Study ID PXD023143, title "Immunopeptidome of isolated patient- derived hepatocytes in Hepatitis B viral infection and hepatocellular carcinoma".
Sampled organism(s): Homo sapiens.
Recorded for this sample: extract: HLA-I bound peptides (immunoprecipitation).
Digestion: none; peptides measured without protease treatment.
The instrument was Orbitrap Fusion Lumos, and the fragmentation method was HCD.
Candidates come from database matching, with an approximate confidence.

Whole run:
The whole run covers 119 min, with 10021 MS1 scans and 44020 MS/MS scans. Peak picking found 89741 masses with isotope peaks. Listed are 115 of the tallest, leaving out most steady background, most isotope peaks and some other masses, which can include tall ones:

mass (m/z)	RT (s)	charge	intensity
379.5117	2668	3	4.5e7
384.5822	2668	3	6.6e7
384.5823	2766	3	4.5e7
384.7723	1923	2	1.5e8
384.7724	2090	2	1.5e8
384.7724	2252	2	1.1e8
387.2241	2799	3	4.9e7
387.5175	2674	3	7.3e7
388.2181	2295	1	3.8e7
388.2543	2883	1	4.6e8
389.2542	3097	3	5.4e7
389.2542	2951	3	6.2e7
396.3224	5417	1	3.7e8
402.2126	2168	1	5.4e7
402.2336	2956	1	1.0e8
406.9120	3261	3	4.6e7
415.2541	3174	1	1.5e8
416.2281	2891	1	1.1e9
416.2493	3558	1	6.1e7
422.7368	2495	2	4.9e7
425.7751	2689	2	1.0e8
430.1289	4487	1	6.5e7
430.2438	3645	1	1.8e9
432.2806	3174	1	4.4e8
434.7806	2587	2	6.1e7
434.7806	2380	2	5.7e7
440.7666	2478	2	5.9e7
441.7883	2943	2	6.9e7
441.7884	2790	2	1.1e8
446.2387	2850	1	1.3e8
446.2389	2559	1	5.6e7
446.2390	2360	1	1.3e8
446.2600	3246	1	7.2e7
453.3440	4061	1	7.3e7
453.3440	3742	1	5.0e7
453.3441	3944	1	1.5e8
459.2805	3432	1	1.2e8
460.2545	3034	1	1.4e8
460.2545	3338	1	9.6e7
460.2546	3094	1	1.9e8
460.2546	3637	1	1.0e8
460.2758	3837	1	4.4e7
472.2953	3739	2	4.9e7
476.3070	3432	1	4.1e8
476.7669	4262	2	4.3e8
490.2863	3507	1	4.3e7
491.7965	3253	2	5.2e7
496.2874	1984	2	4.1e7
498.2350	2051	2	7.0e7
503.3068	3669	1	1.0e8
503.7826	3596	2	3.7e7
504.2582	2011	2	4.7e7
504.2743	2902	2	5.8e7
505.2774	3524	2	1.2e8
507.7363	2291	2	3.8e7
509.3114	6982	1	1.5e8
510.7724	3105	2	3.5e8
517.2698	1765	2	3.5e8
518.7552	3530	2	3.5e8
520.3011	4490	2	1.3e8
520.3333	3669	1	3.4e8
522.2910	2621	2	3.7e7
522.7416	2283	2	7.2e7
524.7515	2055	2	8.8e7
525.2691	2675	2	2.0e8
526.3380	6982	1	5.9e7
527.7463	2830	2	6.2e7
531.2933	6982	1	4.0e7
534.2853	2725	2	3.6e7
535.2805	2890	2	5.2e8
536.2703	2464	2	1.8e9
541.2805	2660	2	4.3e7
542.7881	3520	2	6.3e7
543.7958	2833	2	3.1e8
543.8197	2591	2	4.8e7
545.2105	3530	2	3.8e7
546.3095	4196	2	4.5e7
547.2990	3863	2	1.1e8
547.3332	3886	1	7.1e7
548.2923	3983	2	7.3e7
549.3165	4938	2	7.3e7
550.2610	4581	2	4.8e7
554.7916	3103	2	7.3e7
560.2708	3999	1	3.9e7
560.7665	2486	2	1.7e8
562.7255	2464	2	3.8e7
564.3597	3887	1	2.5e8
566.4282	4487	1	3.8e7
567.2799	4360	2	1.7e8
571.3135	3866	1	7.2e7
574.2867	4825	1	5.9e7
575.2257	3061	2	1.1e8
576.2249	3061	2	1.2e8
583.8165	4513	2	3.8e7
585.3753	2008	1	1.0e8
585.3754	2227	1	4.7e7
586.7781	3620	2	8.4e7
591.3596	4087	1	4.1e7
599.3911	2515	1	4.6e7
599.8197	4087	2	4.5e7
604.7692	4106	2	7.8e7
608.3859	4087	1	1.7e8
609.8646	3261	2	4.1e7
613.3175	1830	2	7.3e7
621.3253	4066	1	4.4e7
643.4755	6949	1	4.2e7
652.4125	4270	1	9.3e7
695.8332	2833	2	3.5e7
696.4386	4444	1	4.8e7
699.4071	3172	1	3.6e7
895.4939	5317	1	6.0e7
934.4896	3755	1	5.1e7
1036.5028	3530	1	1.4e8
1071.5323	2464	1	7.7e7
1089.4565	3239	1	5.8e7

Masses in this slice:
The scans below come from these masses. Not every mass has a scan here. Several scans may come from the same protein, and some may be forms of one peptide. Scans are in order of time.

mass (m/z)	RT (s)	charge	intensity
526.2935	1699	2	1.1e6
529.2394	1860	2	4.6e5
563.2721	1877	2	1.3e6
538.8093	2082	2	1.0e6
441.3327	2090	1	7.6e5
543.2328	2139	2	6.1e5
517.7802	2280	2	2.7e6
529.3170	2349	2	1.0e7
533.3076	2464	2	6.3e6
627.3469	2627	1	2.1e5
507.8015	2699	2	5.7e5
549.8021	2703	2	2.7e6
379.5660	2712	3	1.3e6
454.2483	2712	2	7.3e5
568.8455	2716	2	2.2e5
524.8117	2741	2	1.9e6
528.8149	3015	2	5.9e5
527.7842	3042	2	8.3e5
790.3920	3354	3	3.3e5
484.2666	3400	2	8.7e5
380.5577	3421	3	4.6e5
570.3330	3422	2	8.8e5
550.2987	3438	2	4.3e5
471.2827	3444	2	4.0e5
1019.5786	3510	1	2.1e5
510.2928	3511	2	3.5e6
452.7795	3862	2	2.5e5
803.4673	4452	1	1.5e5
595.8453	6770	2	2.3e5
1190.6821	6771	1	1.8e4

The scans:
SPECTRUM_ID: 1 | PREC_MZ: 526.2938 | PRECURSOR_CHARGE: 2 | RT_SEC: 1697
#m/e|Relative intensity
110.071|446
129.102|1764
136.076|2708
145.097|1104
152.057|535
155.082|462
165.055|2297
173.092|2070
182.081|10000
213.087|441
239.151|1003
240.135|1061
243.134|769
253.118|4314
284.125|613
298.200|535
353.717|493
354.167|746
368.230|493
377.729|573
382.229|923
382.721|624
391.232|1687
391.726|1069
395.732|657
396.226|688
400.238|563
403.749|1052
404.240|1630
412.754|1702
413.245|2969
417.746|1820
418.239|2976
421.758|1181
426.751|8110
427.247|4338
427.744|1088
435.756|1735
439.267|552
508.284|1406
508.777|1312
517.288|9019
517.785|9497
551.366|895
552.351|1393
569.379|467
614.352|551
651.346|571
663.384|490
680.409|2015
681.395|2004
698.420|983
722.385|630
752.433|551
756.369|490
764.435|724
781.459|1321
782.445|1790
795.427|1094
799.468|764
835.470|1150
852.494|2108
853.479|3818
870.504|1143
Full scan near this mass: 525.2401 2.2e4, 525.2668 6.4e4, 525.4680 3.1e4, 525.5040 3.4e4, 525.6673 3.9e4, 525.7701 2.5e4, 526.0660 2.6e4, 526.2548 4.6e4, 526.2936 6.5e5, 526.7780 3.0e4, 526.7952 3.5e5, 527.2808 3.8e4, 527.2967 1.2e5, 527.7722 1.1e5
Suggested sequence: QKKAIETAY (99%)
Assigned peaks:
* 136.076 = immonium Y
* 145.097 = TA-CO internal
* 155.082 = TA-H2O internal
* 173.092 = TA internal
* 182.081 = y1
* 239.151 = b2-H2O
* 240.135 = b2-NH3
* 243.134 = IE internal
* 253.118 = y2
* 354.167 = y3
* 368.230 = b3-NH3
* 391.232 = b7-H2O(2+)
* 391.726 = b7-NH3(2+)
* 400.238 = b7(2+)
* 426.751 = b8-H2O(2+)
* 427.247 = b8-NH3(2+)
* 435.756 = b8(2+)
* 439.267 = b4-NH3
* 517.288 = parent-H2O(2+)
* 517.785 = parent-NH3(2+)
* 551.366 = b5-H2O
* 552.351 = b5-NH3
* 569.379 = b5
* 680.409 = b6-H2O
* 681.395 = b6-NH3
* 698.420 = b6
* 781.459 = b7-H2O
* 782.445 = b7-NH3
* 795.427 = y7
* 799.468 = b7
* 852.494 = b8-H2O
* 853.479 = b8-NH3
* 870.504 = b8

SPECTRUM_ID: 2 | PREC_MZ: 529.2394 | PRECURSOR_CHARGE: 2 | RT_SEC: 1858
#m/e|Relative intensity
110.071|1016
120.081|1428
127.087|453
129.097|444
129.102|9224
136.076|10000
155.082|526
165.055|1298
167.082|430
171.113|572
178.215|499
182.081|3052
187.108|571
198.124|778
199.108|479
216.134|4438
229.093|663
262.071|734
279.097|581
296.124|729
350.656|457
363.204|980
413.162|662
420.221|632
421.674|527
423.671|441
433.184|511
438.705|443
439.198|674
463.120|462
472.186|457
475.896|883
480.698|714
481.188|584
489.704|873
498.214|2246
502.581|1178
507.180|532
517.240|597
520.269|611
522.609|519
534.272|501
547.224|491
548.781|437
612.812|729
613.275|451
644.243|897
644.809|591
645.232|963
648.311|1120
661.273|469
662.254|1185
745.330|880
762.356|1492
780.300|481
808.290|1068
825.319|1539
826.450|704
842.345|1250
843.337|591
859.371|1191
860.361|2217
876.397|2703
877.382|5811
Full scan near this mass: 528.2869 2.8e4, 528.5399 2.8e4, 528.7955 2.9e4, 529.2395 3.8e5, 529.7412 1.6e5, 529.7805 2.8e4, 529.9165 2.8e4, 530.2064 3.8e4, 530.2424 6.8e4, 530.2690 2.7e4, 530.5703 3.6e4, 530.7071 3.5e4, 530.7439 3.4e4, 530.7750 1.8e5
Suggested sequence: SKFGNNNNY (99%)
Assigned peaks:
* 120.081 = immonium F
* 136.076 = immonium Y
* 182.081 = y1
* 198.124 = b2-H2O
* 199.108 = b2-NH3
* 216.134 = b2
* 229.093 = NN internal
* 279.097 = y2-NH3
* 296.124 = y2
* 363.204 = b3
* 420.221 = b4
* 433.184 = FGNN internal
* 438.705 = b8(2+)
* 507.180 = y4-NH3
* 517.240 = b5-NH3
* 534.272 = b5
* 648.311 = b6
* 745.330 = b7-NH3
* 762.356 = b7
* 825.319 = y7-NH3
* 842.345 = y7
* 859.371 = b8-NH3
* 876.397 = b8

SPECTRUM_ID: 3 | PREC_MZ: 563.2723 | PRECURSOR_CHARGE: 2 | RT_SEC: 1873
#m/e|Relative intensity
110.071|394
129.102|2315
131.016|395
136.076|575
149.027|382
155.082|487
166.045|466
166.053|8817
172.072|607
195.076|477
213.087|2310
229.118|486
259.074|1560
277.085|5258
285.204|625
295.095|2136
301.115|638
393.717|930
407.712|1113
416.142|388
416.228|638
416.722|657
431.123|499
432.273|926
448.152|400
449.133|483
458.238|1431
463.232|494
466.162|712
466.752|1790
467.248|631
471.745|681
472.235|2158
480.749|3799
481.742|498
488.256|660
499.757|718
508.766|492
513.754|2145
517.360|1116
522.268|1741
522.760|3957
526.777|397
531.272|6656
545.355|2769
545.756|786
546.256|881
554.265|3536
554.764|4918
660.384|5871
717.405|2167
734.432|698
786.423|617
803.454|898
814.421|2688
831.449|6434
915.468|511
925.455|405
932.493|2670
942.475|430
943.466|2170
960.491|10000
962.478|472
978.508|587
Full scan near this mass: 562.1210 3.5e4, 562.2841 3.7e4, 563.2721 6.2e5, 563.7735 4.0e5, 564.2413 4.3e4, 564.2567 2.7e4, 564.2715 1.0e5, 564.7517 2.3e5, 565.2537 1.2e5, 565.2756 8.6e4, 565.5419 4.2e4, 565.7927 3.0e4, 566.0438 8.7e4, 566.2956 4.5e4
Suggested sequence: RKFLDGNEM(+15.99) (99%)
Assigned peaks:
* 166.053 = y1
* 172.072 = GN internal
* 229.118 = LD internal
* 277.085 = y2-H2O
* 285.204 = b2
* 295.095 = y2
* 301.115 = GNE internal
* 407.712 = b7-NH3(2+)
* 416.142 = DGNE internal
* 416.228 = b7(2+)
* 432.273 = b3
* 448.152 = y4-H2O
* 449.133 = y4-NH3
* 466.162 = y4
* 471.745 = b8-H2O(2+)
* 472.235 = b8-NH3(2+)
* 480.749 = b8(2+)
* 517.360 = a4
* 531.272 = parent-CH4SO(2+)
* 545.355 = b4
* 554.265 = parent-H2O(2+)
* 554.764 = parent-NH3(2+)
* 660.384 = b5
* 717.405 = b6
* 803.454 = a7
* 814.421 = b7-NH3
* 831.449 = b7
* 932.493 = a8
* 942.475 = b8-H2O
* 943.466 = b8-NH3
* 960.491 = b8

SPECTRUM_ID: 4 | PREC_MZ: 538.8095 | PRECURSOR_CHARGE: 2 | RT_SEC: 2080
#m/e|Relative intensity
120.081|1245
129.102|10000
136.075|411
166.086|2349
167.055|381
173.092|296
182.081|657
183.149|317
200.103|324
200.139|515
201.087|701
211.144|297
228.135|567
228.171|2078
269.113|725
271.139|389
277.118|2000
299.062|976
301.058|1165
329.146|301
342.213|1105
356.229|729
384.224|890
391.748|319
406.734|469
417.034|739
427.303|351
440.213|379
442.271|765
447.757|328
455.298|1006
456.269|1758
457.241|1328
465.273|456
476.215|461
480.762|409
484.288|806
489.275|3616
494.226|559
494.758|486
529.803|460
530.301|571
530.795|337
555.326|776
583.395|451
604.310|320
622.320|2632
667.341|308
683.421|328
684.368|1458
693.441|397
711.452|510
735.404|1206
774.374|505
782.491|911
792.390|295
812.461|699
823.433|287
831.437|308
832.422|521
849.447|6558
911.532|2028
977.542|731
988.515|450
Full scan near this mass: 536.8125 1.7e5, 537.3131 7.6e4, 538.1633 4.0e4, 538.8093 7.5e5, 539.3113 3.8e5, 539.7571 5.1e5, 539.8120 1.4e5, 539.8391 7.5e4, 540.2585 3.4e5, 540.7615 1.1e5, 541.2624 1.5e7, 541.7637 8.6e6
Suggested sequence: VKNIKQAEF (99%)
Assigned peaks:
* 120.081 = immonium F
* 166.086 = y1
* 173.092 = AE-CO internal
* 200.103 = QA internal
* 200.139 = NI-CO internal
* 201.087 = AE internal
* 211.144 = b2-NH3
* 228.135 = NI internal
* 228.171 = b2
* 277.118 = y2-H2O
* 329.146 = QAE internal
* 342.213 = b3
* 356.229 = b6(2+)
* 391.748 = b7(2+)
* 427.303 = a4
* 447.757 = b8-NH3(2+)
* 455.298 = b4
* 456.269 = b8(2+)
* 457.241 = KQAE internal
* 476.215 = y4-H2O
* 480.762 = y8-NH3(2+)
* 484.288 = NIKQ internal
* 489.275 = y8(2+)
* 494.226 = y4
* 529.803 = parent-H2O(2+)
* 530.301 = parent-H2O(2+)+i
* 583.395 = b5
* 604.310 = y5-H2O
* 622.320 = y5
* 693.441 = b6-H2O
* 711.452 = b6
* 735.404 = y6
* 782.491 = b7
* 831.437 = y7-H2O
* 832.422 = y7-NH3
* 849.447 = y7
* 911.532 = b8
* 977.542 = y8

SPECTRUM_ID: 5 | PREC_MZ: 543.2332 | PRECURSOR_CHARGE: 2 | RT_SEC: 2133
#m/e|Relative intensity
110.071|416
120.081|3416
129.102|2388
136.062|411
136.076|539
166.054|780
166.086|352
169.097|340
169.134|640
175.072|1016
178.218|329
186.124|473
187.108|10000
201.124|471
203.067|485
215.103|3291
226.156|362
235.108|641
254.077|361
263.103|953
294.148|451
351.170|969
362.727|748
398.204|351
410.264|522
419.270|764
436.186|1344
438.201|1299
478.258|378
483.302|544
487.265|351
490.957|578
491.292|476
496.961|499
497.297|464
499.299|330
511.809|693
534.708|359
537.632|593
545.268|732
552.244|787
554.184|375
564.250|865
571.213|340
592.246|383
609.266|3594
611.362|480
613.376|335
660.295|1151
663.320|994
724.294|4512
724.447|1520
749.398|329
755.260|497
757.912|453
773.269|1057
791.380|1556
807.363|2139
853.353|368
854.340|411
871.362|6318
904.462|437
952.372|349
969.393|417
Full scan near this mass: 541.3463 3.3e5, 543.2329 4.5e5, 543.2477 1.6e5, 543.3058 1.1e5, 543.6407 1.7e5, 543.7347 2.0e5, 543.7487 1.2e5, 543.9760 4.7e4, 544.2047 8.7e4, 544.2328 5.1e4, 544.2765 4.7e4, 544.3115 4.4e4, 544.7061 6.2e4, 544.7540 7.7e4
Suggested sequence: DVFDGNSGKM(+15.99) (99%)
Assigned peaks:
* 120.081 = immonium F
* 166.054 = y1
* 186.124 = GK internal
* 187.108 = a2
* 215.103 = b2
* 235.108 = FD-CO internal
* 263.103 = FD internal
* 294.148 = y2
* 351.170 = y3
* 436.186 = y8(2+)
* 438.201 = y4
* 545.268 = y6-CH4SO
* 552.244 = y5
* 592.246 = y6-NH3
* 609.266 = y6
* 660.295 = y7-CH4SO
* 724.294 = y7
* 807.363 = y8-CH4SO
* 853.353 = y8-H2O
* 854.340 = y8-NH3
* 871.362 = y8

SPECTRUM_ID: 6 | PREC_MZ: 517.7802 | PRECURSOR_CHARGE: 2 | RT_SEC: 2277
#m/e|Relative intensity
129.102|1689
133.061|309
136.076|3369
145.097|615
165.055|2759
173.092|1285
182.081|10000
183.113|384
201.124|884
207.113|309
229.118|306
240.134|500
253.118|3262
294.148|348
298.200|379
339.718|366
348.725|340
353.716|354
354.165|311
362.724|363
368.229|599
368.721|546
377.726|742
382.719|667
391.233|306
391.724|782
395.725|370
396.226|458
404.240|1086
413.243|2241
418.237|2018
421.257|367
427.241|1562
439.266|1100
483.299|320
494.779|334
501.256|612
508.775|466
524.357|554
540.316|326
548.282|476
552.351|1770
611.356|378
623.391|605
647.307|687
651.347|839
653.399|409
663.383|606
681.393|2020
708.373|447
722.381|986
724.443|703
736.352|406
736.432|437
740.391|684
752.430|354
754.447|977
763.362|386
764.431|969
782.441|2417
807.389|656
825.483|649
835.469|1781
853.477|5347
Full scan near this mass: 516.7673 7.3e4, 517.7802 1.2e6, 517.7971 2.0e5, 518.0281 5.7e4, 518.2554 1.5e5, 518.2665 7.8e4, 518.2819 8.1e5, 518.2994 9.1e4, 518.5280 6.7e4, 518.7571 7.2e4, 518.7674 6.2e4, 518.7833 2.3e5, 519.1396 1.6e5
Against scan 1, this peptide measures about 17.03 Da lighter. Recurring here: scan 1's y1, y2 and y3. Moved by the same mass, divided by the ion's charge: that scan's b5 to 552.351, b6 to 681.393, b7 to 782.441, b7(2+) to 391.724, b8 to 853.477.
Suggested sequence: (-17.03)-QKKAIETAY (99%)
Assigned peaks:
* 136.076 = immonium Y
* 145.097 = TA-CO internal
* 173.092 = TA internal
* 182.081 = y1
* 240.134 = b2
* 253.118 = y2
* 354.165 = y3
* 368.229 = b3
* 382.719 = b7-H2O(2+)
* 391.724 = b7(2+)
* 418.237 = b8-H2O(2+)
* 421.257 = b4-H2O
* 427.241 = b8(2+)
* 439.266 = b4
* 508.775 = parent-H2O(2+)
* 524.357 = a5
* 552.351 = b5
* 653.399 = a6
* 663.383 = b6-H2O
* 681.393 = b6
* 754.447 = a7
* 764.431 = b7-H2O
* 782.441 = b7
* 825.483 = a8
* 835.469 = b8-H2O
* 853.477 = b8

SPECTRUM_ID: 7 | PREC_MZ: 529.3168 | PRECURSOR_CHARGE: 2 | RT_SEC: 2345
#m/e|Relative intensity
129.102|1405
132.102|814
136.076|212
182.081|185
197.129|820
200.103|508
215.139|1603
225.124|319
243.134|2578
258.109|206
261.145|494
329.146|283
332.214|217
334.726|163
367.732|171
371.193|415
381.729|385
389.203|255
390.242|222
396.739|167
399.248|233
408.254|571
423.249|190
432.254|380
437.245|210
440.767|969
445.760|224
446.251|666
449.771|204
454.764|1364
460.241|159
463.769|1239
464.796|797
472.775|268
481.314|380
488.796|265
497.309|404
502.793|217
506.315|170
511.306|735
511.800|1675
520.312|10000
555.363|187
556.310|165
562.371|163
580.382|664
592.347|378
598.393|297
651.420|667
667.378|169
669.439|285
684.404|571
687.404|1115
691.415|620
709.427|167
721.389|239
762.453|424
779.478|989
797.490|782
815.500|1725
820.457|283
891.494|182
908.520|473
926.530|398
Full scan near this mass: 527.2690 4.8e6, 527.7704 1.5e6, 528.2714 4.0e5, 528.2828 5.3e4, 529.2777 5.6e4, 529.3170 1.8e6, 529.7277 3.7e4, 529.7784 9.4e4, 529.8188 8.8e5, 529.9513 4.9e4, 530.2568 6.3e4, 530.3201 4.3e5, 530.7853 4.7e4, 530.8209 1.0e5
Suggested sequence: ELKKVAQEL (99%)
Assigned peaks:
* 132.102 = y1
* 200.103 = AQ internal
* 215.139 = a2
* 225.124 = b2-H2O
* 243.134 = b2
* 258.109 = QE internal
* 261.145 = y2
* 329.146 = AQE internal
* 371.193 = y3-H2O
* 389.203 = y3
* 390.242 = b7-H2O(2+)
* 399.248 = b7(2+)
* 408.254 = y7(2+)
* 454.764 = b8-H2O(2+)
* 460.241 = y4
* 463.769 = b8(2+)
* 464.796 = y8(2+)
* 481.314 = b4-H2O
* 520.312 = parent-H2O(2+)
* 580.382 = b5-H2O
* 598.393 = b5
* 651.420 = b6-H2O
* 687.404 = y6
* 779.478 = b7-H2O
* 797.490 = b7
* 815.500 = y7
* 908.520 = b8-H2O
* 926.530 = b8

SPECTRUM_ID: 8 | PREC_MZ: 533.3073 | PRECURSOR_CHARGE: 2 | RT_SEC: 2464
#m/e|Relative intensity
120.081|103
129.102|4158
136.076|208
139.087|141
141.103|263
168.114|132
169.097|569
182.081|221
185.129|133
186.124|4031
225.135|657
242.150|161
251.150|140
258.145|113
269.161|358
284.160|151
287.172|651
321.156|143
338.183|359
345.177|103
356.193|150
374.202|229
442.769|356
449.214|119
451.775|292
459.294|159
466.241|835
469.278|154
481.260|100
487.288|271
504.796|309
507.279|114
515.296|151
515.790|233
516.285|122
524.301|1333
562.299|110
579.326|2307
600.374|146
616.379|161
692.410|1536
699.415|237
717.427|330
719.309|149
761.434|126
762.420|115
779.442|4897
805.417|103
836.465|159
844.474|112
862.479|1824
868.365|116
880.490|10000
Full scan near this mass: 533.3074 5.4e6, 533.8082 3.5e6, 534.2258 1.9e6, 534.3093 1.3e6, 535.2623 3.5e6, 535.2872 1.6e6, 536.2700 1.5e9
Suggested sequence: GKTSLLQRY (99%)
Assigned peaks:
* 136.076 = immonium Y
* 168.114 = b2-H2O
* 169.097 = b2-NH3
* 182.081 = y1
* 186.124 = b2
* 242.150 = LQ internal
* 269.161 = b3-H2O
* 287.172 = b3
* 321.156 = y2-NH3
* 338.183 = y2
* 356.193 = b4-H2O
* 374.202 = b4
* 442.769 = b8(2+)
* 449.214 = y3-NH3
* 459.294 = a5
* 466.241 = y3
* 469.278 = b5-H2O
* 487.288 = b5
* 504.796 = y8(2+)
* 524.301 = parent-H2O(2+)
* 562.299 = y4-NH3
* 579.326 = y4
* 600.374 = b6
* 692.410 = y5
* 761.434 = y6-H2O
* 762.420 = y6-NH3
* 779.442 = y6
* 862.479 = y7-H2O
* 880.490 = y7

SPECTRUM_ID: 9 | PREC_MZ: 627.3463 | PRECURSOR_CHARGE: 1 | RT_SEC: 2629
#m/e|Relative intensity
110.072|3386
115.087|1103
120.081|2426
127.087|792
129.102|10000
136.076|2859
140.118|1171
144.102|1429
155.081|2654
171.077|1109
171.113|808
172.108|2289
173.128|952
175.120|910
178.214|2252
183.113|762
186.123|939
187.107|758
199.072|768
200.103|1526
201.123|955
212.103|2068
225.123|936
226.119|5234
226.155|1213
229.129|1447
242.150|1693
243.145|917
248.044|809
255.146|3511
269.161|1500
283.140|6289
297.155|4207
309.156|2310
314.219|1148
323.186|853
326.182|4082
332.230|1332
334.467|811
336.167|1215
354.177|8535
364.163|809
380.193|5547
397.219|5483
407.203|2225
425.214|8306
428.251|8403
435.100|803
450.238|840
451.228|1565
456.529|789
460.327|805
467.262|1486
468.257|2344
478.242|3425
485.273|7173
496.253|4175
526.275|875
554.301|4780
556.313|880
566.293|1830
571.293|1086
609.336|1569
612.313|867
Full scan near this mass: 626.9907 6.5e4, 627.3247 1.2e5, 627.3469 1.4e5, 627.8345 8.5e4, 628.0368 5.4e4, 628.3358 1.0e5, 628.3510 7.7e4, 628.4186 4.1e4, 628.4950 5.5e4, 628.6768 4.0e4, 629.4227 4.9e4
Suggested sequence: AAGPGAAL (95%)
Assigned peaks:
* 115.087 = a2
* 172.108 = a3
* 200.103 = b3
* 212.103 = GPG internal
* 226.119 = AGP internal
* 269.161 = a4
* 283.140 = AGPG internal
* 297.155 = b4
* 326.182 = a5
* 336.167 = b5-H2O
* 354.177 = b5
* 397.219 = a6
* 407.203 = b6-H2O
* 425.214 = b6
* 428.251 = y5
* 468.257 = a7
* 478.242 = b7-H2O
* 485.273 = y6
* 496.253 = b7
* 556.313 = y7
* 609.336 = parent-H2O

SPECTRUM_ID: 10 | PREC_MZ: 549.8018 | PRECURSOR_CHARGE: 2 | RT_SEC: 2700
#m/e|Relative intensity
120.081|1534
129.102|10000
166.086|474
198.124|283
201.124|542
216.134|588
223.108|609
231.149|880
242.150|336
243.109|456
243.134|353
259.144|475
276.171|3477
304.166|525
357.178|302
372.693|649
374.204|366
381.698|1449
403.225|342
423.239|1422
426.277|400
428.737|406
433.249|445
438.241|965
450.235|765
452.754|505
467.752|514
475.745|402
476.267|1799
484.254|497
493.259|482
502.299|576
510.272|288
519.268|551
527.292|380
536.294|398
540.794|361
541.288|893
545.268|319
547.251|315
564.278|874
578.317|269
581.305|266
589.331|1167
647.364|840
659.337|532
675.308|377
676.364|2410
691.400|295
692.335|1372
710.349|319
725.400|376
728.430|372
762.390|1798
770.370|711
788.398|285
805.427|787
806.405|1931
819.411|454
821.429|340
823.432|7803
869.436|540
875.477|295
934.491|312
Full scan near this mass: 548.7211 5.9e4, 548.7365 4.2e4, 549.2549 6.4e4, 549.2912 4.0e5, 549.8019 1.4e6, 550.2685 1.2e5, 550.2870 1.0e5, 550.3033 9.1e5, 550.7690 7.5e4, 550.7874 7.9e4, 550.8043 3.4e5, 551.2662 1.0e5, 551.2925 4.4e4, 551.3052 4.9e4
Suggested sequence: FKFSSKNQL (99%)
Assigned peaks:
* 120.081 = immonium F
* 198.124 = SK-H2O internal
* 216.134 = SK internal
* 242.150 = y2-H2O
* 243.109 = NQ internal
* 243.134 = y2-NH3
* 259.144 = b2-NH3
* 276.171 = b2
* 357.178 = y3-NH3
* 374.204 = y3
* 423.239 = b3
* 450.235 = KFSS internal
* 467.752 = y8-NH3(2+)
* 475.745 = b8-NH3(2+)
* 476.267 = y8(2+)
* 484.254 = b8(2+)
* 502.299 = y4
* 510.272 = b4
* 540.794 = parent-H2O(2+)
* 541.288 = parent-NH3(2+)
* 589.331 = y5
* 659.337 = y6-NH3
* 676.364 = y6
* 725.400 = b6
* 805.427 = y7-H2O
* 806.405 = y7-NH3
* 821.429 = b7-H2O
* 823.432 = y7

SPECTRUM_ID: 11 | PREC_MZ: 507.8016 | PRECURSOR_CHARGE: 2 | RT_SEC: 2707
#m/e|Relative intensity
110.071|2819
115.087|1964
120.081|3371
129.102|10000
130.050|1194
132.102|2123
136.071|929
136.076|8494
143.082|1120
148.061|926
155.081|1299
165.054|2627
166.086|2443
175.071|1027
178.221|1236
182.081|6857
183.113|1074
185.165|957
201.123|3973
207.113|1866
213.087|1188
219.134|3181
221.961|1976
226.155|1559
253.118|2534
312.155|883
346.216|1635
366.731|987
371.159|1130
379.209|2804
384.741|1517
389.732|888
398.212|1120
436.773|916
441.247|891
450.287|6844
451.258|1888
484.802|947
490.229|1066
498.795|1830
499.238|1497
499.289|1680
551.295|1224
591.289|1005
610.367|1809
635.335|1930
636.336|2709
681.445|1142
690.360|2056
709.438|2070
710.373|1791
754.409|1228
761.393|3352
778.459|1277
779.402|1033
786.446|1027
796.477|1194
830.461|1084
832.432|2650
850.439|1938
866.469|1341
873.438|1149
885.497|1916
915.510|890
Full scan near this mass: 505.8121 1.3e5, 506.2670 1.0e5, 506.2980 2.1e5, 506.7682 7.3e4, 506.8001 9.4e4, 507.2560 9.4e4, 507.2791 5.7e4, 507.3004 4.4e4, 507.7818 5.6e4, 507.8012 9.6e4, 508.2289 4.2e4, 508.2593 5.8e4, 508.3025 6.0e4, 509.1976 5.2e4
Suggested sequence: DIRPKVSSL (90%)
Assigned peaks:
* 132.102 = y1
* 201.123 = a2
* 219.134 = y2
* 346.216 = b6-H2O(2+)
* 384.741 = y7-H2O(2+)
* 389.732 = b7-H2O(2+)
* 450.287 = y8(2+)
* 498.795 = parent-H2O(2+)
* 499.289 = parent-NH3(2+)
* 610.367 = b5
* 681.445 = a6
* 709.438 = b6
* 778.459 = b7-H2O
* 866.469 = b8-NH3

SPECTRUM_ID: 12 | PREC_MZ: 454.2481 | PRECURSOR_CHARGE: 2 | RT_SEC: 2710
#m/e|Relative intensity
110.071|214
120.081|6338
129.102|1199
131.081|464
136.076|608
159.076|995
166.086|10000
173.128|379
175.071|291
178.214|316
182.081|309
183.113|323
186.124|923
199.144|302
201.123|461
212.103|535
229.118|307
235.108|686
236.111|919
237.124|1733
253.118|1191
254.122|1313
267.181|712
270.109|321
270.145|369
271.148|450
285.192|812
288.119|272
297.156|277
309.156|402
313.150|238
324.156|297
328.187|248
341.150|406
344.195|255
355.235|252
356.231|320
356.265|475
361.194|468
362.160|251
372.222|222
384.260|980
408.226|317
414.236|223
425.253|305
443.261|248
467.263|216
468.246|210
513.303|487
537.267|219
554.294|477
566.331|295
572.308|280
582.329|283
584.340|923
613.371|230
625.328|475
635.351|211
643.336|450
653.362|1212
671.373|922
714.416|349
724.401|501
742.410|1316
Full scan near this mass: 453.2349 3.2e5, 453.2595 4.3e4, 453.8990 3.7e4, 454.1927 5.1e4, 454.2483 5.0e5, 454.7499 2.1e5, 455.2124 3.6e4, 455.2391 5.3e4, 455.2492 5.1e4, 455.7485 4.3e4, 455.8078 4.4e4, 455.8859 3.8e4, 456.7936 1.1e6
Suggested sequence: GKVVEASAF (99%)
Assigned peaks:
* 120.081 = immonium F
* 131.081 = AS-CO internal
* 159.076 = AS internal
* 166.086 = y1
* 186.124 = b2
* 199.144 = VV internal
* 201.123 = VE-CO internal
* 229.118 = VE internal
* 237.124 = y2
* 267.181 = b3-H2O
* 270.109 = EAS-H2O internal
* 285.192 = b3
* 288.119 = EAS internal
* 324.156 = y3
* 328.187 = VVE internal
* 356.265 = a4
* 384.260 = b4
* 513.303 = b5
* 566.331 = b6-H2O
* 584.340 = b6
* 653.362 = b7-H2O
* 671.373 = b7
* 714.416 = a8
* 724.401 = b8-H2O
* 742.410 = b8

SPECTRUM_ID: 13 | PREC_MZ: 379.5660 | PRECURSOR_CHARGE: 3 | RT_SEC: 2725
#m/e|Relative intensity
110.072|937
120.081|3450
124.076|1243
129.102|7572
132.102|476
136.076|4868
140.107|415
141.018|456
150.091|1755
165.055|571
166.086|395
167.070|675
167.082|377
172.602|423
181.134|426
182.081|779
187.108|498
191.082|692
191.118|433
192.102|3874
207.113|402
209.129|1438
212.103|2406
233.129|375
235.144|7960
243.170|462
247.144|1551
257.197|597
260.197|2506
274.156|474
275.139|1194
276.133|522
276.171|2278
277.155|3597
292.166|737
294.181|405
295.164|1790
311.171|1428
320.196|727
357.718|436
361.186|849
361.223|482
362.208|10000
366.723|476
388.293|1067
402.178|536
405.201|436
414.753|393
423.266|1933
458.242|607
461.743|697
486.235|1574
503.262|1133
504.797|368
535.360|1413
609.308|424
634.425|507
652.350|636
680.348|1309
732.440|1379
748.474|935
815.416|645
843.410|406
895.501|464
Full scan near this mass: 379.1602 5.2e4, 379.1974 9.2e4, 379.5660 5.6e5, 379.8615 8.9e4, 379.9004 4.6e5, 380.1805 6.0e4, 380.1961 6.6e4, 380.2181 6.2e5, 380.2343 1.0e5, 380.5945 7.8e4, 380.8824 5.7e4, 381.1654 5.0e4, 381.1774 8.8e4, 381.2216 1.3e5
Suggested sequence: KYPNVFKKI (99%)
Assigned peaks:
* 120.081 = immonium F
* 132.102 = y1
* 136.076 = immonium Y
* 243.170 = y2-NH3
* 260.197 = y2
* 274.156 = b2-H2O
* 275.139 = b2-NH3
* 292.166 = b2
* 311.171 = PNV internal
* 361.186 = NVF internal
* 361.223 = a3
* 388.293 = y3
* 414.753 = y7-NH3(2+)
* 423.266 = y7(2+)
* 458.242 = PNVF internal
* 486.235 = b4-NH3
* 503.262 = b4
* 504.797 = y8(2+)
* 535.360 = y4
* 634.425 = y5
* 748.474 = y6

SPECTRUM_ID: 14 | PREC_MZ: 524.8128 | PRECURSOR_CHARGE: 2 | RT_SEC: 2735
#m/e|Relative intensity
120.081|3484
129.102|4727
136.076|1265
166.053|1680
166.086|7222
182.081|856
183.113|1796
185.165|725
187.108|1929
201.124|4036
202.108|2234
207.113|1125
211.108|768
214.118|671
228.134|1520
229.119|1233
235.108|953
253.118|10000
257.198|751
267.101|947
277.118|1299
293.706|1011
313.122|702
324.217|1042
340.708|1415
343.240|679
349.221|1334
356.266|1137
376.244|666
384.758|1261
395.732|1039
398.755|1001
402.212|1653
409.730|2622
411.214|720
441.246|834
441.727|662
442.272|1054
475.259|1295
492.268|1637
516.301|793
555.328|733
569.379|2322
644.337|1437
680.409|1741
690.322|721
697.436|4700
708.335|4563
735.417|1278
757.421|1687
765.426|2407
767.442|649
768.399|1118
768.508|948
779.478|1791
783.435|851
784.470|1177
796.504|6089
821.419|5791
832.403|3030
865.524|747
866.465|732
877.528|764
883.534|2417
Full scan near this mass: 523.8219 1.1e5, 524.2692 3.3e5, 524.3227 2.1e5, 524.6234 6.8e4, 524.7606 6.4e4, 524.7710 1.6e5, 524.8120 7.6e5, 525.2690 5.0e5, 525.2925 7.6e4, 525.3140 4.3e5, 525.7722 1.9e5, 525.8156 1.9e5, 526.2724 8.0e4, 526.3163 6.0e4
Suggested sequence: KKVNVQVSF (99%)
Assigned peaks:
* 120.081 = immonium F
* 166.086 = y1
* 187.108 = VS internal
* 214.118 = VN internal
* 228.134 = VQ internal
* 235.108 = y2-H2O
* 253.118 = y2
* 257.198 = b2
* 340.708 = b6-NH3(2+)
* 349.221 = b6(2+)
* 356.266 = b3
* 398.755 = b7(2+)
* 441.246 = VNVQ internal
* 442.272 = b8(2+)
* 516.301 = parent-NH3(2+)
* 569.379 = b5
* 680.409 = b6-NH3
* 697.436 = b6
* 768.508 = a7
* 779.478 = b7-NH3
* 796.504 = b7
* 865.524 = b8-H2O
* 883.534 = b8
Likely co-fragmented peptide: EVIGRLDTM(+15.99)/2 at m/z 525.27, with y1 166.053, b2 229.119, y2 267.101, b5 555.328, y6 708.335, b7 783.435, y7 821.419

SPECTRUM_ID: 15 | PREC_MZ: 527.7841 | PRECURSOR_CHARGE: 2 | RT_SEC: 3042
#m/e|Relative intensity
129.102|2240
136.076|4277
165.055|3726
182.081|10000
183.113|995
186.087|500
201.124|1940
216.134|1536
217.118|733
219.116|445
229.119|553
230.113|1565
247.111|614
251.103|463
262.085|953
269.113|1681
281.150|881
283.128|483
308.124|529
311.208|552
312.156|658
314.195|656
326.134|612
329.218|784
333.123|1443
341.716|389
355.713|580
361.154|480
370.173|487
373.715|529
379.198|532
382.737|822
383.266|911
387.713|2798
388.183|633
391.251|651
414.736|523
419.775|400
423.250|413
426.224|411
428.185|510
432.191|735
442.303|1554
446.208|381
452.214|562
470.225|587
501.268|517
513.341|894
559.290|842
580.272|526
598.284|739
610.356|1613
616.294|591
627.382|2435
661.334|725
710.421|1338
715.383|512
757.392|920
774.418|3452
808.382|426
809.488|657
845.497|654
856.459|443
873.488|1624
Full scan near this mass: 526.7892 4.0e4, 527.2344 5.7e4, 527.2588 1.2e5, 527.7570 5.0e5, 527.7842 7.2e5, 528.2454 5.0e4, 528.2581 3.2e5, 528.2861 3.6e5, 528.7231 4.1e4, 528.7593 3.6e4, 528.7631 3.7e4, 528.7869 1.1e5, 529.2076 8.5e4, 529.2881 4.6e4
Suggested sequence: SKLLANM(+15.99)VY (99%)
Assigned peaks:
* 136.076 = immonium Y
* 182.081 = y1
* 186.087 = AN internal
* 216.134 = b2
* 219.116 = M(+15.99)V-CO internal
* 247.111 = M(+15.99)V internal
* 262.085 = NM(+15.99) internal
* 281.150 = y2
* 311.208 = b3-H2O
* 314.195 = b6(2+)
* 329.218 = b3
* 333.123 = ANM(+15.99) internal
* 361.154 = NM(+15.99)V internal
* 379.198 = b7-NH3(2+)
* 387.713 = b7(2+)
* 428.185 = y3
* 432.191 = ANM(+15.99)V internal
* 442.303 = b4
* 446.208 = LANM(+15.99) internal
* 513.341 = b5
* 610.356 = b6-NH3
* 627.382 = b6
* 710.421 = b7-CH4SO
* 757.392 = b7-NH3
* 774.418 = b7
* 809.488 = b8-CH4SO
* 845.497 = a8
* 856.459 = b8-NH3
* 873.488 = b8

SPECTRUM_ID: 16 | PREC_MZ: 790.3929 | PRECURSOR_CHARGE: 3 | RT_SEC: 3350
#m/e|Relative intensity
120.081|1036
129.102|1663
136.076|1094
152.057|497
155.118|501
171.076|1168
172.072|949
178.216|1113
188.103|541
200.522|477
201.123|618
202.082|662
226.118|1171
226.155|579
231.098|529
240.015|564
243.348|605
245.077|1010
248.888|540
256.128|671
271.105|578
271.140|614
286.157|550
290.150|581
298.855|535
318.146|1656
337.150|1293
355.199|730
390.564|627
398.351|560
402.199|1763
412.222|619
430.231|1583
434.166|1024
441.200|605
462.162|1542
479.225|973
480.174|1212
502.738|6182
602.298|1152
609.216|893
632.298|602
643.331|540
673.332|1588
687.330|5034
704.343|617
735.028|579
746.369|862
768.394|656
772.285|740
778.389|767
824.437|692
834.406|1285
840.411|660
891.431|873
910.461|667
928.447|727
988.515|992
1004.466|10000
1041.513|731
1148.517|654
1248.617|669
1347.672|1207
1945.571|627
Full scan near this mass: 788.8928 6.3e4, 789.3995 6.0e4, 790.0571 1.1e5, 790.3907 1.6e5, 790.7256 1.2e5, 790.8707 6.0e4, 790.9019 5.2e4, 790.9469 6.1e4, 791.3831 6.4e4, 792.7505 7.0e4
Suggested sequence: no reliable match

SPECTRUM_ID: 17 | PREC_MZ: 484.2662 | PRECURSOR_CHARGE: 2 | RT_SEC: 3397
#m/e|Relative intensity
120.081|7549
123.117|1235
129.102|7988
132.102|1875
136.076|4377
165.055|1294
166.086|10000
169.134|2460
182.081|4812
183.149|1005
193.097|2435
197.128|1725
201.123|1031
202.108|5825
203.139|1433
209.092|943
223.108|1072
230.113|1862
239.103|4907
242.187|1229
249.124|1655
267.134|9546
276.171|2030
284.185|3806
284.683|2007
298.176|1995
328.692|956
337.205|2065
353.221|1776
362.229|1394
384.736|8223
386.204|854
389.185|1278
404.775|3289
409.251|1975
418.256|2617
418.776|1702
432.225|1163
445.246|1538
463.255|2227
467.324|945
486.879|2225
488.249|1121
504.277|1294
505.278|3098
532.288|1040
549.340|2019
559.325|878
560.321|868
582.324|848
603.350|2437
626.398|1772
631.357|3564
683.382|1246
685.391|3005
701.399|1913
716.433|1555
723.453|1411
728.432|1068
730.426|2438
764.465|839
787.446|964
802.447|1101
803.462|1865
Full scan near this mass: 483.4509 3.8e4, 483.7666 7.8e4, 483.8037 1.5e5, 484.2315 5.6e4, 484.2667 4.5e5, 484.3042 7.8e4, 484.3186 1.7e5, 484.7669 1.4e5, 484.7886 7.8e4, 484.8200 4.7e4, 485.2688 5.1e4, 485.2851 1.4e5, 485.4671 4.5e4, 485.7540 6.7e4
Suggested sequence: FKTQPVTF (98%)
Assigned peaks:
* 120.081 = immonium F
* 166.086 = y1
* 249.124 = y2-H2O
* 267.134 = y2
* 276.171 = b2
* 298.176 = PVT internal
* 445.246 = y4-H2O
* 463.255 = y4
* 488.249 = b4-NH3
* 505.278 = b4
* 683.382 = b6-H2O
* 701.399 = b6
* 802.447 = b7
Likely co-fragmented peptide: YSLVSREL/2 at m/z 483.77, with y1 132.102, y4 504.277, y5 603.350, y6 716.433, y7 803.462

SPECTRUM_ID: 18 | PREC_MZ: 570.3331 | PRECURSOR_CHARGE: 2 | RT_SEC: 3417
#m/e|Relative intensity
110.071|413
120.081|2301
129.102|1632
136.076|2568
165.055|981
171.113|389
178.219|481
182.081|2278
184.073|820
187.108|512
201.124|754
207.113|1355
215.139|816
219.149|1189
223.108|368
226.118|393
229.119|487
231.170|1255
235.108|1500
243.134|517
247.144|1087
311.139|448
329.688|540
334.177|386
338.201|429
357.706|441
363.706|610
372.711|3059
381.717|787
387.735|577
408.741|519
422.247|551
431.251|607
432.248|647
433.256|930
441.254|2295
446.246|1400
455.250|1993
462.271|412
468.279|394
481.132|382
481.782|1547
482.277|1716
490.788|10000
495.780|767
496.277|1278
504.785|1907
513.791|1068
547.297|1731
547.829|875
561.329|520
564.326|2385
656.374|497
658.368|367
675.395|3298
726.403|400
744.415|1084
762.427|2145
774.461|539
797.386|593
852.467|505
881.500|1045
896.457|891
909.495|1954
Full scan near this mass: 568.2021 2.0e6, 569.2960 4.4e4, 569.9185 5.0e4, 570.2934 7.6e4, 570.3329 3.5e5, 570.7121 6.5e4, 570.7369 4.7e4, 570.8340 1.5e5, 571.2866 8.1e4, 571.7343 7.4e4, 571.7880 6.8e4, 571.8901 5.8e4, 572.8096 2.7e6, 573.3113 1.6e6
Suggested sequence: RYLNKSFVL (99%)
Assigned peaks:
* 120.081 = immonium F
* 136.076 = immonium Y
* 231.170 = y2
* 329.688 = b5-NH3(2+)
* 334.177 = SFV internal
* 338.201 = b5(2+)
* 372.711 = b6-H2O(2+)
* 381.717 = b6(2+)
* 433.256 = b3
* 446.246 = b7-H2O(2+)
* 455.250 = b7(2+)
* 462.271 = KSFV internal
* 495.780 = b8-H2O(2+)
* 496.277 = b8-NH3(2+)
* 504.785 = b8(2+)
* 547.297 = b4
* 561.329 = parent-H2O(2+)
* 658.368 = b5-NH3
* 675.395 = b5
* 744.415 = b6-H2O
* 762.427 = b6
* 881.500 = a7
* 909.495 = b7

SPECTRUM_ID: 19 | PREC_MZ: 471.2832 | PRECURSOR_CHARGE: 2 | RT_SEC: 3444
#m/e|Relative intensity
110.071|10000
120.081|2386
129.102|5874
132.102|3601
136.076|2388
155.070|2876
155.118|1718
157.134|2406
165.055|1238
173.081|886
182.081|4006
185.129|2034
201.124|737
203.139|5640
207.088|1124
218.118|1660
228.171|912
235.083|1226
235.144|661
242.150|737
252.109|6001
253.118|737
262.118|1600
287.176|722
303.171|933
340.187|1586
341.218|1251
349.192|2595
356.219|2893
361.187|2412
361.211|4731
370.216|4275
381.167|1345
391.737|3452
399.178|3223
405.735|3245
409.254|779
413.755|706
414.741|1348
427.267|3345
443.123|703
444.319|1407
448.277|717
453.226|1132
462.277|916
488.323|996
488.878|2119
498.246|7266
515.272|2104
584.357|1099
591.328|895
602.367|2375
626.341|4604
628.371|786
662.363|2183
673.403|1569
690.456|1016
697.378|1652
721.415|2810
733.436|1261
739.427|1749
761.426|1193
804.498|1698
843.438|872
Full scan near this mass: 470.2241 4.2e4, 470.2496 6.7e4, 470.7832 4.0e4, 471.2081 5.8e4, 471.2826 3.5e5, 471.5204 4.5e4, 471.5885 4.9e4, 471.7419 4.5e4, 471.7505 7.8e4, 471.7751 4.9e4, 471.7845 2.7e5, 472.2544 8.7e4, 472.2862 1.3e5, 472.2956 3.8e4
Suggested sequence: HNFVKIAL (99%)
Assigned peaks:
* 110.071 = immonium H
* 120.081 = immonium F
* 132.102 = y1
* 185.129 = y2-H2O
* 203.139 = y2
* 228.171 = VK internal
* 235.083 = b2-NH3
* 252.109 = b2
* 262.118 = NF internal
* 361.187 = NFV internal
* 361.211 = b6-H2O(2+)
* 370.216 = b6(2+)
* 381.167 = b3-H2O
* 399.178 = b3
* 405.735 = b7(2+)
* 444.319 = y4
* 462.277 = parent-H2O(2+)
* 488.323 = FVKI internal
* 498.246 = b4
* 626.341 = b5
* 690.456 = y6
* 721.415 = b6-H2O
* 739.427 = b6
* 804.498 = y7

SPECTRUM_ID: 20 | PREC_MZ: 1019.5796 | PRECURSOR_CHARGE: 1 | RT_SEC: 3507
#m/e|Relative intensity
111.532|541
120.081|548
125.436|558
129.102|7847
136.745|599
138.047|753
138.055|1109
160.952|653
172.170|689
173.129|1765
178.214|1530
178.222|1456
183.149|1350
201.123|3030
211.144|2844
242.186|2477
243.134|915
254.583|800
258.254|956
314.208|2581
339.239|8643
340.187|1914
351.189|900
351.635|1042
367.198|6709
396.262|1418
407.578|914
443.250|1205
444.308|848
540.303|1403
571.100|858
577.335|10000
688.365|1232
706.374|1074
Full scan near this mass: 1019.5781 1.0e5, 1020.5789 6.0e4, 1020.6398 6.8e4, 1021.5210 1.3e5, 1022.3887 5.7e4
Suggested sequence: TVIEPLKGY (99%)
Assigned peaks:
* 173.129 = a2
* 183.149 = PL-CO internal
* 201.123 = b2
* 211.144 = PL internal
* 242.186 = LK internal
* 243.134 = IE internal
* 314.208 = b3
* 339.239 = PLK internal
* 340.187 = IEP internal
* 367.198 = y3
* 396.262 = PLKG internal
* 443.250 = b4
* 540.303 = b5
* 577.335 = y5
* 688.365 = y6-H2O
* 706.374 = y6

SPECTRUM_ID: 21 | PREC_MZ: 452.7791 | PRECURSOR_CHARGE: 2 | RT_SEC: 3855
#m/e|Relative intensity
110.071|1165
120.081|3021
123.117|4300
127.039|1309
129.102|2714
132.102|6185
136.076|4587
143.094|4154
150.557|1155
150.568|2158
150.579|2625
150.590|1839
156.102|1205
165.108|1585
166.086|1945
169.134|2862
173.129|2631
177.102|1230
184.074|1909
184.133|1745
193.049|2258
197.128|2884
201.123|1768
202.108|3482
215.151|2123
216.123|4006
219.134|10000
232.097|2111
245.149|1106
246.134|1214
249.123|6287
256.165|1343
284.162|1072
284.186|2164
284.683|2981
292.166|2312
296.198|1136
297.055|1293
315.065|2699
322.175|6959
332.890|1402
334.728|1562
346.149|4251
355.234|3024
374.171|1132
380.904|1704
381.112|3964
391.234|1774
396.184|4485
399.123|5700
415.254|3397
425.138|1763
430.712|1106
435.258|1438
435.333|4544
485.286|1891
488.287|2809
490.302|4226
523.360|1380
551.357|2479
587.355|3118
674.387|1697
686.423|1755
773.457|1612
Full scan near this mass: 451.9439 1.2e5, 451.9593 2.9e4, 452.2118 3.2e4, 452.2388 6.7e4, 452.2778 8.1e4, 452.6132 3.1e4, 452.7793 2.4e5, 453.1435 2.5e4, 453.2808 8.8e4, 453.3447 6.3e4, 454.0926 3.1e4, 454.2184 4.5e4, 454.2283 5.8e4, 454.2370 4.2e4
Suggested sequence: YKVVPVSL (99%)
Assigned peaks:
* 132.102 = y1
* 136.076 = immonium Y
* 201.123 = y2-H2O
* 219.134 = y2
* 284.162 = PVS internal
* 292.166 = b2
* 296.198 = VVP internal
* 391.234 = b3
* 415.254 = y4
* 490.302 = b4
* 587.355 = b5
* 686.423 = b6
* 773.457 = b7

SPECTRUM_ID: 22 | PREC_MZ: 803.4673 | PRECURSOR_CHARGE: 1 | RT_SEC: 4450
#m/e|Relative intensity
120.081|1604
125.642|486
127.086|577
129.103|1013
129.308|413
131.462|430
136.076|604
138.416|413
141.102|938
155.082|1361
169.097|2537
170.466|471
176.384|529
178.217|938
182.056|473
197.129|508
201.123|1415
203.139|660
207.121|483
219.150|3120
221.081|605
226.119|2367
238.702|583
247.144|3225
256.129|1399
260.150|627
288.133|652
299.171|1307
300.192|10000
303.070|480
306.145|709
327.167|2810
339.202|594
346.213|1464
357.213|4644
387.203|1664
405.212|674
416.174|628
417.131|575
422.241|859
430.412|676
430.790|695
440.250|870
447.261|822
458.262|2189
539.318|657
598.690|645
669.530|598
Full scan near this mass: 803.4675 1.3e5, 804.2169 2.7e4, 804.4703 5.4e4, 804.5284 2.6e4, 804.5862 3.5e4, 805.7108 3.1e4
Suggested sequence: FVVTGPAL (98%)
Assigned peaks:
* 120.081 = immonium F
* 127.086 = GP-CO internal
* 141.102 = PA-CO internal
* 155.082 = GP internal
* 169.097 = PA internal
* 201.123 = VT internal
* 203.139 = y2
* 219.150 = a2
* 226.119 = GPA internal
* 247.144 = b2
* 256.129 = TGP internal
* 300.192 = y3
* 327.167 = TGPA internal
* 339.202 = y4-H2O
* 346.213 = b3
* 357.213 = y4
* 440.250 = y5-H2O
* 447.261 = b4
* 458.262 = y5
* 539.318 = y6-H2O

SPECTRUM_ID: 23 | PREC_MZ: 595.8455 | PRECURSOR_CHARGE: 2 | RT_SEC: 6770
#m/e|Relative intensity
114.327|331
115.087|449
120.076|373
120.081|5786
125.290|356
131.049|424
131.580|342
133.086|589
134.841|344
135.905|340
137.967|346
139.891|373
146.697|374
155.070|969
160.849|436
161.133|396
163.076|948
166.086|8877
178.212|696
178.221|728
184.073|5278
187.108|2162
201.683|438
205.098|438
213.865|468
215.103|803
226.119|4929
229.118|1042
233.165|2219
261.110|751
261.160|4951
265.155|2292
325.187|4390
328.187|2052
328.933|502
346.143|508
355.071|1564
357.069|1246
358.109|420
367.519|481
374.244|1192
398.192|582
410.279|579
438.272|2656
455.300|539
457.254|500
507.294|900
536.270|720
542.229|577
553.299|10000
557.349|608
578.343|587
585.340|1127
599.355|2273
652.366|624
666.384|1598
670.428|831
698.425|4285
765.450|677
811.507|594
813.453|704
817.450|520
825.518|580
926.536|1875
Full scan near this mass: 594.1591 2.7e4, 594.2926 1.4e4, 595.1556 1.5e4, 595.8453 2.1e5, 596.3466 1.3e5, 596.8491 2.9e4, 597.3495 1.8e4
Suggested sequence: IFLPQVLDVF (99%)
Assigned peaks:
* 120.081 = immonium F
* 166.086 = y1
* 233.165 = a2
* 261.160 = b2
* 265.155 = y2
* 325.187 = PQV internal
* 328.187 = VLD internal
* 374.244 = b3
* 438.272 = LPQV internal
* 553.299 = PQVLD internal
* 599.355 = b5
* 652.366 = PQVLDV internal
* 670.428 = a6
* 698.425 = b6
* 811.507 = b7
* 817.450 = y7
* 926.536 = b8

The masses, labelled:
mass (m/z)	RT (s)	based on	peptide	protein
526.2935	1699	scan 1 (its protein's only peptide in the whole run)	QKKAIETAY	SETX (rests on one peptide)
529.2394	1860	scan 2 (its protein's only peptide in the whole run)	SKFGNNNNY	TOX3 (rests on one peptide)
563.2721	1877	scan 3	RKFLDGNEM(+15.99)	CLIC4
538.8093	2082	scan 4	VKNIKQAEF	AHCYL1 (or a close relative)
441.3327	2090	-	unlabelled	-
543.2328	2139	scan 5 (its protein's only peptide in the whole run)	DVFDGNSGKM(+15.99)	DDB2 (rests on one peptide)
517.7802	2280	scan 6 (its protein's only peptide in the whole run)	(-17.03)-QKKAIETAY	SETX (rests on one peptide)
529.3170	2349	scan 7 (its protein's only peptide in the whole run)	ELKKVAQEL	APOL1 (rests on one peptide)
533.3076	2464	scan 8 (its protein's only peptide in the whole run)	GKTSLLQRY	RAB20 (rests on one peptide)
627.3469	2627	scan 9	AAGPGAAL	PHF10
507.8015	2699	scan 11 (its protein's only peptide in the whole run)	DIRPKVSSL	SLC12A4 (rests on one peptide)
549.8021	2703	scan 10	FKFSSKNQL	PARP14
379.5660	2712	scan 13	KYPNVFKKI	AHCYL1
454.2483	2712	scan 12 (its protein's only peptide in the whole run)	GKVVEASAF	FLT4 (rests on one peptide)
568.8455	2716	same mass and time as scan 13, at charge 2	KYPNVFKKI	AHCYL1
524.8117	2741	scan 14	KKVNVQVSF	PARP14
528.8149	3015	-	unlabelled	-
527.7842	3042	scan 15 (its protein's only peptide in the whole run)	SKLLANM(+15.99)VY	PSMB5 (rests on one peptide)
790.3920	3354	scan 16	unlabelled	-
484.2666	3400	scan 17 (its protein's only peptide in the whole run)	FKTQPVTF	C11orf96 (rests on one peptide)
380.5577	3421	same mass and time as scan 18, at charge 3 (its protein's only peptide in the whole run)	RYLNKSFVL	ANKEF1 (rests on one peptide)
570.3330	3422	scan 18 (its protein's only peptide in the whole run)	RYLNKSFVL	ANKEF1 (rests on one peptide)
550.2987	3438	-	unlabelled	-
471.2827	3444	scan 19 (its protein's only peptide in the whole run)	HNFVKIAL	MAP4K5 (rests on one peptide)
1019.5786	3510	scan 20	TVIEPLKGY	POLD1
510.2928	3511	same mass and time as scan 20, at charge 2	TVIEPLKGY	POLD1
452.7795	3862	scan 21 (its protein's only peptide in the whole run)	YKVVPVSL	TANC1 (or a close relative) (rests on one peptide)
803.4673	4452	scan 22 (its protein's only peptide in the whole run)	FVVTGPAL	ANAPC2 (rests on one peptide)
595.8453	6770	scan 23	IFLPQVLDVF	PARP14
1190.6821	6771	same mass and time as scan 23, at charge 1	IFLPQVLDVF	PARP14

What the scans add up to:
- Scans 4 and 13: 2 peptides of S-adenosylhomocysteine hydrolase-like protein 1 (AHCYL1, O43865). These scans cover residues 107-115 and 240-248 of its 530 residues. 1 of the peptides could also come from a close relative.
- Scans 10, 14 and 23: 3 peptides of Protein mono-ADP-ribosyltransferase PARP14 (PARP14, Q460N5). These scans cover residues 698-706, 1153-1161 and 1370-1379 of its 1801 residues.